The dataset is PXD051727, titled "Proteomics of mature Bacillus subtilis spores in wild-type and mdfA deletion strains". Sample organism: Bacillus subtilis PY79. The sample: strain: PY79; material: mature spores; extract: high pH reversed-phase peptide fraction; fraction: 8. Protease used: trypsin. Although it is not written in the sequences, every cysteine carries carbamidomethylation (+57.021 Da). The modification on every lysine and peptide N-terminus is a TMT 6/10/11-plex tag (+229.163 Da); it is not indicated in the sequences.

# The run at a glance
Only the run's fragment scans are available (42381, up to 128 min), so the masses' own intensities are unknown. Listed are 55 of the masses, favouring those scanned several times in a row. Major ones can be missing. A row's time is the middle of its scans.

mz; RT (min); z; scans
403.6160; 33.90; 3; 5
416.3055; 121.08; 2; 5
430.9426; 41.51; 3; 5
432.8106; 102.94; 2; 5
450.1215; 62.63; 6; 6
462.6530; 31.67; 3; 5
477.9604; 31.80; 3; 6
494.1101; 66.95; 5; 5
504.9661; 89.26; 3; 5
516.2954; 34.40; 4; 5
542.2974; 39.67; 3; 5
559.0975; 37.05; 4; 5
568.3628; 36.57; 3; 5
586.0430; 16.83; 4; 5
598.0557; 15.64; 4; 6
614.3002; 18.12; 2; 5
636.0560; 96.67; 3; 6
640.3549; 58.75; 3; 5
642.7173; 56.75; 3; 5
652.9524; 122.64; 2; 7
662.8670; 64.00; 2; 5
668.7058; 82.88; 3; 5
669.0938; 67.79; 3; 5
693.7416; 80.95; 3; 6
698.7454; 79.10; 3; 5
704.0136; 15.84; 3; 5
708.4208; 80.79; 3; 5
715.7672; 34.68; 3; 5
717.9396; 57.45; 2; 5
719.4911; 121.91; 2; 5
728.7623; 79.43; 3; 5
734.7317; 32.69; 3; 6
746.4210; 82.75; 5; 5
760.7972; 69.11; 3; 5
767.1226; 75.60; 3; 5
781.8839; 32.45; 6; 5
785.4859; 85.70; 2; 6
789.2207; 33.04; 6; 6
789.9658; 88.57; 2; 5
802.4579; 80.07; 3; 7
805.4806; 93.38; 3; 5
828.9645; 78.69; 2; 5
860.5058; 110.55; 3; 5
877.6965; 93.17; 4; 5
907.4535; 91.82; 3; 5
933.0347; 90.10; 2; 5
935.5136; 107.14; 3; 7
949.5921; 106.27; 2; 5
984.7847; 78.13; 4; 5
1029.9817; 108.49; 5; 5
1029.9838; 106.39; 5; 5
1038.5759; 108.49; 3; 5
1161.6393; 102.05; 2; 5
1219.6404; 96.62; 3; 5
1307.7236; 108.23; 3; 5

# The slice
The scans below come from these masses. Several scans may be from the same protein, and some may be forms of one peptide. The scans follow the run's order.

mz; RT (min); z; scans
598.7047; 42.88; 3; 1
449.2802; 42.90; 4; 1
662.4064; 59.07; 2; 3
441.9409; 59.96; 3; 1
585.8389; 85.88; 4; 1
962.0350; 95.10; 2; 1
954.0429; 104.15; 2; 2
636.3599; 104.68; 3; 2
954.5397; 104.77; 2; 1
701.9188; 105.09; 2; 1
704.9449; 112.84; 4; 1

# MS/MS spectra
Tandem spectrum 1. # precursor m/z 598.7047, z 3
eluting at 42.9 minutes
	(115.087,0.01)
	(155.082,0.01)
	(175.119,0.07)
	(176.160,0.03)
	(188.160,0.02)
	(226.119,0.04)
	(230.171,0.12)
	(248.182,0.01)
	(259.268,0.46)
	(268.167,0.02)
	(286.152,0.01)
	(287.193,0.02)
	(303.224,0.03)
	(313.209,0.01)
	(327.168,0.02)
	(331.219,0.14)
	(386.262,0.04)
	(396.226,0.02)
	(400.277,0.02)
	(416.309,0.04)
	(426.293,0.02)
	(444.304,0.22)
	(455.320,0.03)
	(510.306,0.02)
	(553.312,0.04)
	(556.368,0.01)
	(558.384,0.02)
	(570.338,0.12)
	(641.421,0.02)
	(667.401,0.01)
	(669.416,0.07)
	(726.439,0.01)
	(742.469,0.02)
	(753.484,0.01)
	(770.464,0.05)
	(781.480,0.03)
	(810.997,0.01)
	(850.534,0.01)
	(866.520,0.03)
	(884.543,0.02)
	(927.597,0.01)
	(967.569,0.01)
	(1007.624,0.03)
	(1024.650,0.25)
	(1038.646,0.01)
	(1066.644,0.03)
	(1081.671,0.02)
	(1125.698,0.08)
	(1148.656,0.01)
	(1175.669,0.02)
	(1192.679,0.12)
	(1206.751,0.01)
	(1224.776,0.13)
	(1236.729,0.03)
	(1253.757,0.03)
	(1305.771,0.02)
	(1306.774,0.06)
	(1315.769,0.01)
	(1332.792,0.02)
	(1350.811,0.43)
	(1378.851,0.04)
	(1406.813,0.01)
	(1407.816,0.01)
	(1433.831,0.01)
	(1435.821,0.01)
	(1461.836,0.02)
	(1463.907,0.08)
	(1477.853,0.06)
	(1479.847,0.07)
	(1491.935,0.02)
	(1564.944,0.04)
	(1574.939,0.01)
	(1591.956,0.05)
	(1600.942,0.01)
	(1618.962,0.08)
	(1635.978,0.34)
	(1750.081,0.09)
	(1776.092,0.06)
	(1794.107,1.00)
Matches:
1. TLPQTPKPGLQR 99%
Source protein: DNA gyrase subunit B (gyrB, P05652)
Annotated peaks:
175.12  y(1)
230.17  tag ion
268.17  int PGL
286.15  y(2)-NH3
303.22  a(1)
327.17  int PQT
331.22  b(1)
396.23  int PGLQ
416.31  a(2)
426.29  b(2)-H2O
444.30  b(2)
553.31  y(5)-NH3
556.37  int TPK
570.34  y(5)
641.42  a(4)
667.40  y(10)-NH3 2+
669.42  b(4)
742.47  a(5)
770.46  b(5)
781.48  int PQTPK
850.53  int PKPGLQ
927.60  y(6)
1007.62  y(7)-NH3
1024.65  y(7)
1125.70  y(8)
1224.78  b(7)
1236.73  y(9)-NH3
1253.76  y(9)
1332.79  y(10)-H2O
1350.81  y(10)
1378.85  b(9)
1463.91  y(11)
1491.94  b(10)
1794.11  p

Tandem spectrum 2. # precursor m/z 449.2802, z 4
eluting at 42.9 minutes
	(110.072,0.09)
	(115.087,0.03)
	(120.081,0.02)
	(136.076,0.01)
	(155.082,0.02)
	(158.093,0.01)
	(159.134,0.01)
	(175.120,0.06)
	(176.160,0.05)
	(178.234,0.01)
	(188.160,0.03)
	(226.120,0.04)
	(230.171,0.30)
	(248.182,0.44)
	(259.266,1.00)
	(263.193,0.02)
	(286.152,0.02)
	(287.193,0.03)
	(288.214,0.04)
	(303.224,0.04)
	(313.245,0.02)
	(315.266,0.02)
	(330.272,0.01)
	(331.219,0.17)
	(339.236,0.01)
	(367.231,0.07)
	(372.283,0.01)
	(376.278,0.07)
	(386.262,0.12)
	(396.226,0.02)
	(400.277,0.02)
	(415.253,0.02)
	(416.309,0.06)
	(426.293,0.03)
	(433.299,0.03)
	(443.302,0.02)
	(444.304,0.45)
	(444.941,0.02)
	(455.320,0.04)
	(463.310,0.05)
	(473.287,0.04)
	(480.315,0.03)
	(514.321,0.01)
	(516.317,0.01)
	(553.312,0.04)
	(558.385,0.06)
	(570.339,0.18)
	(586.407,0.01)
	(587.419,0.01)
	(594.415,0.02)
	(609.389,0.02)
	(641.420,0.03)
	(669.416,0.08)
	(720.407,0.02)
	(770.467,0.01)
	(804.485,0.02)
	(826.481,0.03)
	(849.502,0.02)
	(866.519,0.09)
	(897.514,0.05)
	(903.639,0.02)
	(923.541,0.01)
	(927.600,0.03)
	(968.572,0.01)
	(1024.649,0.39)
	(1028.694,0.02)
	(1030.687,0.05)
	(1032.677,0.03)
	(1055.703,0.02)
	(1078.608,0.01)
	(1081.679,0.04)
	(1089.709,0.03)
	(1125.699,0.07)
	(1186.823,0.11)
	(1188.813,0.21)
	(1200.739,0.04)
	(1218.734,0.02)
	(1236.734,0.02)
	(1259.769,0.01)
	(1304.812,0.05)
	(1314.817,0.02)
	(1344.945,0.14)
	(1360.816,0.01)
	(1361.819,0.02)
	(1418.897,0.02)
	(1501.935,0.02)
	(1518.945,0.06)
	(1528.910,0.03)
The same neutral mass as scan 1, at another charge and at about the same time. Recurring here: that scan's b(2), b(4), b(5), y(1), y(5), y(6), y(7) and y(8).
Matches:
1. TLPQTPKPGLQR 99%
Source protein: DNA gyrase subunit B (gyrB, P05652)
Annotated peaks:
158.09  y(1)-NH3
175.12  y(1)
230.17  tag ion
286.15  y(2)-NH3
303.22  a(1)
331.22  b(1)
396.23  int PGLQ
416.31  a(2)
426.29  b(2)-H2O
444.30  b(2)
473.29  y(4)
553.31  y(5)-NH3
570.34  y(5)
641.42  a(4)
669.42  b(4)
770.47  b(5)
849.50  b(6)-H2O
927.60  y(6)
1024.65  y(7)
1125.70  y(8)
1236.73  y(9)-NH3
1304.81  b(8)-NH3
1361.82  b(9)-NH3

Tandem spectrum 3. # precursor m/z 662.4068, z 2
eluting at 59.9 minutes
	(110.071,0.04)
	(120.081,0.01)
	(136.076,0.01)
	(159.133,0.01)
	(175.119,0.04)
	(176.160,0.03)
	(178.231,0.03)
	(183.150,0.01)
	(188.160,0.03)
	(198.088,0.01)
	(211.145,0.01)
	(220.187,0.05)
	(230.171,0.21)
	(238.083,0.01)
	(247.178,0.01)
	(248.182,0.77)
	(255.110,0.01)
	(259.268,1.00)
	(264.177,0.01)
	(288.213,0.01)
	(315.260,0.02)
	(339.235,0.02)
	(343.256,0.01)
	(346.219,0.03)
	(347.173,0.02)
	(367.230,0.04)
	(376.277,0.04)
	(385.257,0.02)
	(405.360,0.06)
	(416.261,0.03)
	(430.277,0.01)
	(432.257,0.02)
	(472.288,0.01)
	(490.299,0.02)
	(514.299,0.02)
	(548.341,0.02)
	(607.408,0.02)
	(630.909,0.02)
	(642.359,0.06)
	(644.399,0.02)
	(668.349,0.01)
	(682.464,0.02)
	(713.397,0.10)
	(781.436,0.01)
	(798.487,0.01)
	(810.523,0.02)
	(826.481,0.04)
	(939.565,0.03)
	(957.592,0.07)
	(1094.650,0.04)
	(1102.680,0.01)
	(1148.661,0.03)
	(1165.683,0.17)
Matches:
1. HFQAILPLR 99%
Source protein: DNA gyrase subunit B (gyrB, P05652)
Annotated peaks:
110.07  imm(H)
120.08  imm(F)
175.12  y(1)
230.17  tag ion
339.24  a(1)
367.23  b(1)
385.26  y(3)
514.30  b(2)
642.36  b(3)
682.46  y(6)
713.40  b(4)
798.49  a(5)
810.52  y(7)
826.48  b(5)
939.57  b(6)
957.59  y(8)

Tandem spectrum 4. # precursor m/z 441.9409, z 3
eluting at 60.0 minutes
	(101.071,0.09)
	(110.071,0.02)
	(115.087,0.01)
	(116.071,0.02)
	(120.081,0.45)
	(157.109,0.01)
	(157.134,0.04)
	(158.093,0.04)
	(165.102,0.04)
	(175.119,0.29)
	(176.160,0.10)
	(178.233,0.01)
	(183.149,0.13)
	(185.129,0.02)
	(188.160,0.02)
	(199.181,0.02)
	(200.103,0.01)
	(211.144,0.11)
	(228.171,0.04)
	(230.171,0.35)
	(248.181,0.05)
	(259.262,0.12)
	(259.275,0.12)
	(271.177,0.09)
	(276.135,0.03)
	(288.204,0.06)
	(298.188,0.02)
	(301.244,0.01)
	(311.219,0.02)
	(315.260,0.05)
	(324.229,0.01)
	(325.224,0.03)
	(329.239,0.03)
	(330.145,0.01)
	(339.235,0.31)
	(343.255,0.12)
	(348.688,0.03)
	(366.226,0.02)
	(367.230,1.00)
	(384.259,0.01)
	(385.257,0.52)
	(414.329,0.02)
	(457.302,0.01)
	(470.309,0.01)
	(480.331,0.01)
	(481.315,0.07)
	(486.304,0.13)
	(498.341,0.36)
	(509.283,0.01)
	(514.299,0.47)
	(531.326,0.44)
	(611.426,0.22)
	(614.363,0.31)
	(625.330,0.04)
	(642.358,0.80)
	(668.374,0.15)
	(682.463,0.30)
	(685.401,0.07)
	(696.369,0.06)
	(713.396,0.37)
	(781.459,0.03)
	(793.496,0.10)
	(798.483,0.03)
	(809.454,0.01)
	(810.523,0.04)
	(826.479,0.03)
Same neutral mass as scan 3, at another charge and at about the same time. Shared peaks include that scan's b(2), b(3), b(4), b(5), y(1), y(3), y(6) and y(7).
Matches:
1. HFQAILPLR 99%
Source protein: DNA gyrase subunit B (gyrB, P05652)
Annotated peaks:
101.07  imm(Q)
110.07  imm(H)
120.08  imm(F)
157.11  y(1)-H2O
157.13  int AI-CO
158.09  y(1)-NH3
175.12  y(1)
183.15  int LP-CO
185.13  int AI
200.10  int QA
211.14  int LP
230.17  tag ion
271.18  y(2)-NH3
276.14  int FQ
288.20  y(2)
324.23  int ILP
339.24  a(1)
348.69  b(4)-NH3 2+
367.23  b(1)
385.26  y(3)
480.33  y(4)-H2O
481.32  y(4)-NH3
486.30  a(2)
498.34  y(4)
514.30  b(2)
611.43  y(5)
614.36  a(3)
625.33  b(3)-NH3
642.36  b(3)
682.46  y(6)
685.40  a(4)
696.37  b(4)-NH3
713.40  b(4)
793.50  y(7)-NH3
798.48  a(5)
809.45  b(5)-NH3
810.52  y(7)
826.48  b(5)

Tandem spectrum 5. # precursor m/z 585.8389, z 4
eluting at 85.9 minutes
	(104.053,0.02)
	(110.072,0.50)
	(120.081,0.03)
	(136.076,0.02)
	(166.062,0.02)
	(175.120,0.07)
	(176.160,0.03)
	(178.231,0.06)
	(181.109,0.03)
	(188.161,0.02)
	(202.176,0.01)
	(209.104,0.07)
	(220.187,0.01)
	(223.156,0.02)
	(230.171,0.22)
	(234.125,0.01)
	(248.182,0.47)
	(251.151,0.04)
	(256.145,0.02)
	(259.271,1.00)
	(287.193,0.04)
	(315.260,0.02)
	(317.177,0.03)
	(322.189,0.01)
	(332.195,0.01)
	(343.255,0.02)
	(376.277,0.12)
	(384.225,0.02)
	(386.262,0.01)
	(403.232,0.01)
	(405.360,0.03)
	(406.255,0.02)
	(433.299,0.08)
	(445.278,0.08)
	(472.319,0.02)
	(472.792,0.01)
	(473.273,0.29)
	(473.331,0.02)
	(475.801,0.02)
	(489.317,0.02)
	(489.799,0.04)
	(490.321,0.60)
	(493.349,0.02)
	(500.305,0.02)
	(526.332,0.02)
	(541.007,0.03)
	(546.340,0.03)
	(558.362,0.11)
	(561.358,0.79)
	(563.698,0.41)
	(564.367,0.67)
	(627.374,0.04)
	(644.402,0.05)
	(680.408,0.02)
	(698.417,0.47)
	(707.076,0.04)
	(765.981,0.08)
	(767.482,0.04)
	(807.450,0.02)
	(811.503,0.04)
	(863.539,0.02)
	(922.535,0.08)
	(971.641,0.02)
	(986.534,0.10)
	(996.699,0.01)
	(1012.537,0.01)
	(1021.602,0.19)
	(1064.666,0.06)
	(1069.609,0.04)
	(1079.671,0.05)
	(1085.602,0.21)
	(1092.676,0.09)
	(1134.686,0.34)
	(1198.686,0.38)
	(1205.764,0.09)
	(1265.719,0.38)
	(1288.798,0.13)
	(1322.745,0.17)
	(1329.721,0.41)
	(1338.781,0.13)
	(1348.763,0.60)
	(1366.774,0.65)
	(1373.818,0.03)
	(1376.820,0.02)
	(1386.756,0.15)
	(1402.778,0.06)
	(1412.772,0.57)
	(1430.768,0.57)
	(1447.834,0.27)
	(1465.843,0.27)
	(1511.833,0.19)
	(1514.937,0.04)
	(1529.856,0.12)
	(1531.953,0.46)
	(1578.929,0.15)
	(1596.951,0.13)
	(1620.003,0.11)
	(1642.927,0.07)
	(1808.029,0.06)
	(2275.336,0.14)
Matches:
1. M(ox)GRPAVEVIMTVLHAGGK 95%
Source protein: DNA gyrase subunit B (gyrB, P05652)
Annotated peaks:
104.05  imm(M)
110.07  imm(H)
230.17  tag ion
322.19  int LHA
376.28  y(1)
406.26  y(6) 2+
433.30  y(2)
490.32  y(3)
526.33  b(3)-CH4SO
561.36  y(4)
698.42  y(5)
811.50  y(6)
922.54  b(7)-CH4SO
986.53  b(7)
1021.60  b(8)-CH4SO
1085.60  b(8)
1134.69  b(9)-CH4SO
1198.69  b(9)
1329.72  b(10)
1366.77  b(11)-CH4SO
1402.78  a(11)
1412.77  b(11)-H2O
1430.77  b(11)
1465.84  y(12)-H2O
1511.83  b(12)-H2O
1529.86  b(12)
1578.93  b(13)-CH4SO
1642.93  b(13)

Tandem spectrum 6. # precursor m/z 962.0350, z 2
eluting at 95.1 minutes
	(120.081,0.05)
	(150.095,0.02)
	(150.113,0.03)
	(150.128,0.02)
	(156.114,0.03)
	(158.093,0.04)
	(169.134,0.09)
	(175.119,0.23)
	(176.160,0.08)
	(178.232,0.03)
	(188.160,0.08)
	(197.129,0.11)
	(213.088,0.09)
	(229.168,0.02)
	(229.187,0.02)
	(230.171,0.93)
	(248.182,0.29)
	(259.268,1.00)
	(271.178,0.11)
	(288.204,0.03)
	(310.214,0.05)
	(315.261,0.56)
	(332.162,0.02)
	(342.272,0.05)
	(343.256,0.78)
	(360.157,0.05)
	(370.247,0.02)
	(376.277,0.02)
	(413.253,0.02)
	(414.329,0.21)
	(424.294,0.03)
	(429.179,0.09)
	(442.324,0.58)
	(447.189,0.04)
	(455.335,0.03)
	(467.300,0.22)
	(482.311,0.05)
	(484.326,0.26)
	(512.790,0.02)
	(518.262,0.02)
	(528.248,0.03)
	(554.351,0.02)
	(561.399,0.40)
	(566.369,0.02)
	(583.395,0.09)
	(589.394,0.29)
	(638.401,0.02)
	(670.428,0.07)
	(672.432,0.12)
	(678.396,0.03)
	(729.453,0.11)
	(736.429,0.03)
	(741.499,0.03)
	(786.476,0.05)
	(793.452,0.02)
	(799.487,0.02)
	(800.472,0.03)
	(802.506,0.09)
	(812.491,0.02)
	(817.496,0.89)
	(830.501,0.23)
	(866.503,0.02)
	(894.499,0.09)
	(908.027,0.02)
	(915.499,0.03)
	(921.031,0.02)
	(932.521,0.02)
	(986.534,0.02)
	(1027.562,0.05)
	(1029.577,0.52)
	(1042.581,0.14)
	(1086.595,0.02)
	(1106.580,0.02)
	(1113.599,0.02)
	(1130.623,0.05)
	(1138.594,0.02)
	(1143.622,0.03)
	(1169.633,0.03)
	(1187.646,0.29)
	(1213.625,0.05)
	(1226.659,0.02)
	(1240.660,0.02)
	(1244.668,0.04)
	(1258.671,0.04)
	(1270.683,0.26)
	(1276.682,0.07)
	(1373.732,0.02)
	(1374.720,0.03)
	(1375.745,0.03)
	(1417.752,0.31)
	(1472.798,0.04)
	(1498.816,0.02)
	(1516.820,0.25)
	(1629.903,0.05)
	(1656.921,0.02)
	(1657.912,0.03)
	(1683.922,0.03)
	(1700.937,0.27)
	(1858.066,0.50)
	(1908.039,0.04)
Matches:
1. IVFM(ox)GTPDFSVPVLR 99%
Source protein: Methionyl-tRNA formyltransferase (fmt, P94463)
Annotated peaks:
120.08  imm(F)
158.09  y(1)-NH3
169.13  int VP-CO
175.12  y(1)
197.13  int VP
213.09  int PD
230.17  tag ion
271.18  y(2)-NH3
288.20  y(2)
310.21  int PVL
315.26  a(1)
343.26  b(1)
360.16  int PDF
370.25  y(3)-NH3
414.33  a(2)
442.32  b(2)
447.19  int PDFS
467.30  y(4)-NH3
484.33  y(4)
561.40  a(3)
566.37  y(5)-NH3
583.40  y(5)
589.39  b(3)
670.43  y(6)
672.43  b(4)-CH4SO
729.45  b(5)-CH4SO
736.43  b(4)
793.45  b(5)
799.49  y(7)-H2O
800.47  y(7)-NH3
817.50  y(7)
830.50  b(6)-CH4SO
866.50  a(6)
894.50  b(6)
915.50  y(8)-NH3
932.52  y(8)
1029.58  y(9)
1042.58  b(8)-CH4SO
1106.58  b(8)
1113.60  y(10)-NH3
1130.62  y(10)
1169.63  y(11)-H2O
1187.65  y(11)
1270.68  y(12)-CH4SO
1276.68  b(10)-CH4SO
1375.75  b(11)-CH4SO
1417.75  y(13)-CH4SO
1472.80  b(12)-CH4SO
1516.82  y(14)-CH4SO

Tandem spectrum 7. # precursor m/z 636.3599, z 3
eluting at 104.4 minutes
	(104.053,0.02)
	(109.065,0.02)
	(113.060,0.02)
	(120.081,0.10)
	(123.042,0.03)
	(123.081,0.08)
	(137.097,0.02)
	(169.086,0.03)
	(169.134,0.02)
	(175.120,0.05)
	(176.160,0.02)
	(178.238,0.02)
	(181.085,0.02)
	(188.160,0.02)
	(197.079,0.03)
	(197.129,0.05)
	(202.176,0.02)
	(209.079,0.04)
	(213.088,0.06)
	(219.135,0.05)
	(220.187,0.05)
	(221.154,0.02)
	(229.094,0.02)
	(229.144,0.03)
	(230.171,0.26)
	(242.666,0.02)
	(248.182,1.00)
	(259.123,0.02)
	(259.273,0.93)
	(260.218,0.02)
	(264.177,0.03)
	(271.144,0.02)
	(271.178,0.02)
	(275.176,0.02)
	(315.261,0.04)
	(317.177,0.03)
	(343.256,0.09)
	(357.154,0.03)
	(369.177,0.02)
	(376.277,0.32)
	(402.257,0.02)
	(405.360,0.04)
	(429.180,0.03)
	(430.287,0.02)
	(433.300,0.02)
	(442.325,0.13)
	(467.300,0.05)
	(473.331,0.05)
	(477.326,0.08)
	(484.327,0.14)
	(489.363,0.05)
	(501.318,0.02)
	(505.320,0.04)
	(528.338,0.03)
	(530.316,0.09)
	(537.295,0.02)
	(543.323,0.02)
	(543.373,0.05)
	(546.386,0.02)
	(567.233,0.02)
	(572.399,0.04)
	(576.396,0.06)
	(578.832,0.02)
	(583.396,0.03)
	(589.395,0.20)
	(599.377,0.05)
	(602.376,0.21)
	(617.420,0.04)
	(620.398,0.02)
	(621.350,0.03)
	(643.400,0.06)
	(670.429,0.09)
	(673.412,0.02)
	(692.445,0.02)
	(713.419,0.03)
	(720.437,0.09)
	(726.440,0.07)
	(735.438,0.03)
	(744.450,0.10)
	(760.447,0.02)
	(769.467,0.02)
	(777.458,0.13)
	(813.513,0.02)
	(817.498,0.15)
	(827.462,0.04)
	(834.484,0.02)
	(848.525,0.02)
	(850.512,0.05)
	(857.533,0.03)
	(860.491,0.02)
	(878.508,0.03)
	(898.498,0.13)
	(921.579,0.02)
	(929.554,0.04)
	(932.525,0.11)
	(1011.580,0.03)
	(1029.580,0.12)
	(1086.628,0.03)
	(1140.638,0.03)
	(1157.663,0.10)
Relative to scan 6, this peptide measures about 16.00 Da lighter. Shared peaks include scan 6's b(3), y(1), y(4), y(5), y(6), y(7), y(8) and y(9). Moved by the same mass: that scan's b(4) to 720.44, b(5) to 777.46, b(6) to 878.51.
Matches:
1. IVFMGTPDFSVPVLR 99%
Source protein: Methionyl-tRNA formyltransferase (fmt, P94463)
Annotated peaks:
104.05  imm(M)
120.08  imm(F)
175.12  y(1)
230.17  tag ion
242.67  y(4) 2+
271.18  y(2)-NH3
315.26  a(1)
343.26  b(1)
442.33  b(2)
467.30  y(4)-NH3
484.33  y(4)
583.40  y(5)
589.40  b(3)
670.43  y(6)
692.45  a(4)
720.44  b(4)
777.46  b(5)
817.50  y(7)
850.51  a(6)
860.49  b(6)-H2O
878.51  b(6)
932.53  y(8)
1029.58  y(9)
Apparently also in the isolation window: ATQITLNNALQLIGVSAPEK, charge 4, m/z 635.63; its peaks: y(1) 376.28, b(2) 402.26, y(2) 505.32, b(3) 530.32, y(3) 602.38, b(4) 643.40, y(4) 673.41, b(5) 744.45, y(5) 760.45, b(6) 857.53

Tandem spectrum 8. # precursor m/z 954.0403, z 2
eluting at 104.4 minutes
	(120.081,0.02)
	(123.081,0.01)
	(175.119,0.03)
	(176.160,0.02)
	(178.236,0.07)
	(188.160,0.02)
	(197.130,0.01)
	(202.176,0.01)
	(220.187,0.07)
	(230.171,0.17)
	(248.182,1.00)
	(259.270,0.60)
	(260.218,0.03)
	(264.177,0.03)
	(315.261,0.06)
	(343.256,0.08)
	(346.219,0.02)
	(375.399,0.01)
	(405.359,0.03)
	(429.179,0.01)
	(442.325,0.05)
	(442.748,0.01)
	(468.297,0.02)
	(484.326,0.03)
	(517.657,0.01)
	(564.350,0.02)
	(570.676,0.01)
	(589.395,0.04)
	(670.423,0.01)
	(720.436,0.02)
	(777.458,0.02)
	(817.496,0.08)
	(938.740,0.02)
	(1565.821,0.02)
Same neutral mass as scan 7, at another charge and at about the same time. The peaks in common include scan 7's b(2), b(3), b(4), b(5), y(1), y(4), y(6) and y(7).
Matches:
1. IVFMGTPDFSVPVLR 99%
Source protein: Methionyl-tRNA formyltransferase (fmt, P94463)
Annotated peaks:
120.08  imm(F)
175.12  y(1)
230.17  tag ion
315.26  a(1)
343.26  b(1)
442.33  b(2)
484.33  y(4)
589.40  b(3)
670.42  y(6)
720.44  b(4)
777.46  b(5)
817.50  y(7)

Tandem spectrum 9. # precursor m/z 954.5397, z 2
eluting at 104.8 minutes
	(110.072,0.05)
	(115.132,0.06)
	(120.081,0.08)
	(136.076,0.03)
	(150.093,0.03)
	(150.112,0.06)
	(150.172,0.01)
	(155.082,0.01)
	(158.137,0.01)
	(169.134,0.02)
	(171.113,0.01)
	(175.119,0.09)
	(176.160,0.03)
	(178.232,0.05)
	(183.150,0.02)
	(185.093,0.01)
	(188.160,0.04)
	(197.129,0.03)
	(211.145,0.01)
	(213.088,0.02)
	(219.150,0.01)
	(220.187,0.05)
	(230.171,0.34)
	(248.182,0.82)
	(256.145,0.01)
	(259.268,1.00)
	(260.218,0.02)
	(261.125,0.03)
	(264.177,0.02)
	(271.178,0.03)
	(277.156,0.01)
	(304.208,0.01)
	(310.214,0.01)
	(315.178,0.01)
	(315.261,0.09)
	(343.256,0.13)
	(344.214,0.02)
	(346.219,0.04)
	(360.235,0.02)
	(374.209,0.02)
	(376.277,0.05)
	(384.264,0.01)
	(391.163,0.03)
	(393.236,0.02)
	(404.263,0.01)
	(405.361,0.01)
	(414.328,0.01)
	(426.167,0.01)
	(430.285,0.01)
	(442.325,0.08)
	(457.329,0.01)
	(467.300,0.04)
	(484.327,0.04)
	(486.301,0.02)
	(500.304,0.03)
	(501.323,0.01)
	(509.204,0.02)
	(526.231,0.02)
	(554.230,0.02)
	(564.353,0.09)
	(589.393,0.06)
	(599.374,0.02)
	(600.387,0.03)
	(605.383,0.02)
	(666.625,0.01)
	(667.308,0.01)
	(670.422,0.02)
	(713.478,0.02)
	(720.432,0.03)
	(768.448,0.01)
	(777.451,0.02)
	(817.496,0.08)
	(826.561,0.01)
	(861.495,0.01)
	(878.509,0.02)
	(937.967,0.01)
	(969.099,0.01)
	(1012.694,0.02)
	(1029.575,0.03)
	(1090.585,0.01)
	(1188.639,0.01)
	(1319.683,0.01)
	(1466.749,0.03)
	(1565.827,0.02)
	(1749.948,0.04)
Matches:
1. IVFMGTPDFSVPVLR as its M+1 isotope 99%
Source protein: Methionyl-tRNA formyltransferase (fmt, P94463)
Annotated peaks:
120.08  imm(F)
175.12  y(1)
230.17  tag ion
271.18  y(2)-NH3
315.26  a(1)
343.26  b(1)
414.33  a(2)
442.33  b(2)
467.30  y(4)-NH3
484.33  y(4)
589.39  b(3)
670.42  y(6)
720.43  b(4)
777.45  b(5)
817.50  y(7)
878.51  b(6)
1029.58  y(9)
1090.59  b(8)

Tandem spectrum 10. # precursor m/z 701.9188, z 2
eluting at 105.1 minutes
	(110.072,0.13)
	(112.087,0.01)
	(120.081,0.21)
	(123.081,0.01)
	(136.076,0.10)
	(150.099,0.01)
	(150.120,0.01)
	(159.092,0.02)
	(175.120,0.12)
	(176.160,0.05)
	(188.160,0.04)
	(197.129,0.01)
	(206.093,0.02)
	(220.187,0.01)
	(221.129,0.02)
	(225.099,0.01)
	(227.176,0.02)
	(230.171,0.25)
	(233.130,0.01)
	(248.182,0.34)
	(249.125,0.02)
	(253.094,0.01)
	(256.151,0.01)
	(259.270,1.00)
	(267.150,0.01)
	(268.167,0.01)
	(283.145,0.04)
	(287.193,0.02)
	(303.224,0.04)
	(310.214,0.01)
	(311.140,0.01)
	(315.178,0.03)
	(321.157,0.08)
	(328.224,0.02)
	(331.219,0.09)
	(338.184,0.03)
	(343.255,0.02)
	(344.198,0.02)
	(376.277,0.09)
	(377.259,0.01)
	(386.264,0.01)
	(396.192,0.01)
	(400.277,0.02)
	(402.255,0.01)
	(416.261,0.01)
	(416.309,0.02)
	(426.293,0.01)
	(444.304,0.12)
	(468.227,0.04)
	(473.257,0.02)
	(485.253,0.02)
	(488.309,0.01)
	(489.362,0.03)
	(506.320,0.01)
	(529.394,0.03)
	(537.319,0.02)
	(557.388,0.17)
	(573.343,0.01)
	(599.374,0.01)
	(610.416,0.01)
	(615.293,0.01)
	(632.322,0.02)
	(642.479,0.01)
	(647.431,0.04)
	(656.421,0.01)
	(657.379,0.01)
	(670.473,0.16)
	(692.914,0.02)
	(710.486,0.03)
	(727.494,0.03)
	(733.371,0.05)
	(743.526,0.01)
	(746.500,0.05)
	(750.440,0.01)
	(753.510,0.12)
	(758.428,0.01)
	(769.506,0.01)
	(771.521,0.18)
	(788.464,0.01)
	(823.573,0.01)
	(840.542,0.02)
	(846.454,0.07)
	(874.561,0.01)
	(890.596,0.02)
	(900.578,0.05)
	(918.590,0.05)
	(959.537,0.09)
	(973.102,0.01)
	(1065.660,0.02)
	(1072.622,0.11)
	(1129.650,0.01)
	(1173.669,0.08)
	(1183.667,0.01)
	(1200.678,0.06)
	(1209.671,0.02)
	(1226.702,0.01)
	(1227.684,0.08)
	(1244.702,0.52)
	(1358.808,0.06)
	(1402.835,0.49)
Matches:
1. TLLLTFFYR 99%
Source protein: DNA gyrase subunit B (gyrB, P05652)
Annotated peaks:
112.09  imm(R-NH3)
120.08  imm(F)
136.08  imm(Y)
175.12  y(1)
230.17  tag ion
303.22  a(1)
310.21  int LLT-H2O
321.16  y(2)-NH3
328.22  int LLT
331.22  b(1)
338.18  y(2)
396.19  int TFF
416.31  a(2)
426.29  b(2)-H2O
444.30  b(2)
468.23  y(3)-NH3
485.25  y(3)
529.39  a(3)
557.39  b(3)
615.29  y(4)-NH3
632.32  y(4)
642.48  a(4)
670.47  b(4)
692.91  p-H2O 2+
733.37  y(5)
743.53  a(5)
753.51  b(5)-H2O
771.52  b(5)
846.45  y(6)
890.60  a(6)
900.58  b(6)-H2O
918.59  b(6)
959.54  y(7)
1065.66  b(7)
1072.62  y(8)
1402.84  p

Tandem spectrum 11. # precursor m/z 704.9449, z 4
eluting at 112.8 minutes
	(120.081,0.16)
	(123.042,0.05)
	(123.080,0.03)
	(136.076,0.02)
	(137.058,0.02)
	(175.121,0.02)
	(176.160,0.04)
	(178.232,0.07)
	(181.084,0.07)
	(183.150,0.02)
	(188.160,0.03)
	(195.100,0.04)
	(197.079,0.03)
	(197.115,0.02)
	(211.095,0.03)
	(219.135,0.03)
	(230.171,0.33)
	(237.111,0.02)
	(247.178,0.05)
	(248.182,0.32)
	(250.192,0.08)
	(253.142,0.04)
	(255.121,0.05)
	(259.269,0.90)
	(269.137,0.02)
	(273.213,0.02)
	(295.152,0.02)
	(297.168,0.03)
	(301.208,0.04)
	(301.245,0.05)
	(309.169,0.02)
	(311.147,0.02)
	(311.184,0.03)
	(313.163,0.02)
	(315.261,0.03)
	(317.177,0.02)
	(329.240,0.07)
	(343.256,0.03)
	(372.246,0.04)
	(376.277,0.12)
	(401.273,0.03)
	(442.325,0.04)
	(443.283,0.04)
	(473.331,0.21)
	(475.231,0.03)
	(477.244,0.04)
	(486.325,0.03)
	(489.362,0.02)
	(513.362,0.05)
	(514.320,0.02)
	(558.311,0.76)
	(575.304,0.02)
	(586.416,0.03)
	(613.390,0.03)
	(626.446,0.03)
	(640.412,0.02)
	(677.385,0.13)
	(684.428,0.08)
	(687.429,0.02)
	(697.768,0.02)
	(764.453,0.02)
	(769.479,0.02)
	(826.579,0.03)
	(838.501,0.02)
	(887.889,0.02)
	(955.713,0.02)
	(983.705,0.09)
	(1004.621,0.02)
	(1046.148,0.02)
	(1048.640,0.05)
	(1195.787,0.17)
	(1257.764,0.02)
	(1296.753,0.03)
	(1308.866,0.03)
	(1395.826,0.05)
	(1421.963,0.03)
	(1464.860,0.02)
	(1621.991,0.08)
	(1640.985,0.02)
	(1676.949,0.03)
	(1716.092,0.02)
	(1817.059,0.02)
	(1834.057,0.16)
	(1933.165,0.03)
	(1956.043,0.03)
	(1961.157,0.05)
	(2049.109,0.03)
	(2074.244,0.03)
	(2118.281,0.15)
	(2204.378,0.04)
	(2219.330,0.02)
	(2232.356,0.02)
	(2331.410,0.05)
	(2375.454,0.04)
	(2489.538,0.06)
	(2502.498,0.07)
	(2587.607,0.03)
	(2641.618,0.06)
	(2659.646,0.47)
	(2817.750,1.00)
Matches: not identified

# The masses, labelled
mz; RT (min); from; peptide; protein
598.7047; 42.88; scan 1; TLPQTPKPGLQR; gyrB
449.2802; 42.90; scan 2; TLPQTPKPGLQR; gyrB
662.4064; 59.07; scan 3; HFQAILPLR; gyrB
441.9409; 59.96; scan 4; HFQAILPLR; gyrB
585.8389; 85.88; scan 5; M(ox)GRPAVEVIMTVLHAGGK; gyrB
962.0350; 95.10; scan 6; IVFM(ox)GTPDFSVPVLR; fmt
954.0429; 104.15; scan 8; IVFMGTPDFSVPVLR; fmt
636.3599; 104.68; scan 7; IVFMGTPDFSVPVLR; fmt
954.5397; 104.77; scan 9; IVFMGTPDFSVPVLR as its M+1 isotope; fmt
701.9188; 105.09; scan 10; TLLLTFFYR; gyrB
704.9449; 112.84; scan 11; unassigned; -

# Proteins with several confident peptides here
- Scans 1, 2, 3, 4, 5 and 10: 4 peptides of DNA gyrase subunit B (gyrB, P05652). These scans cover residues 88-105, 443-451, 511-519 and 561-572 of its 638 residues.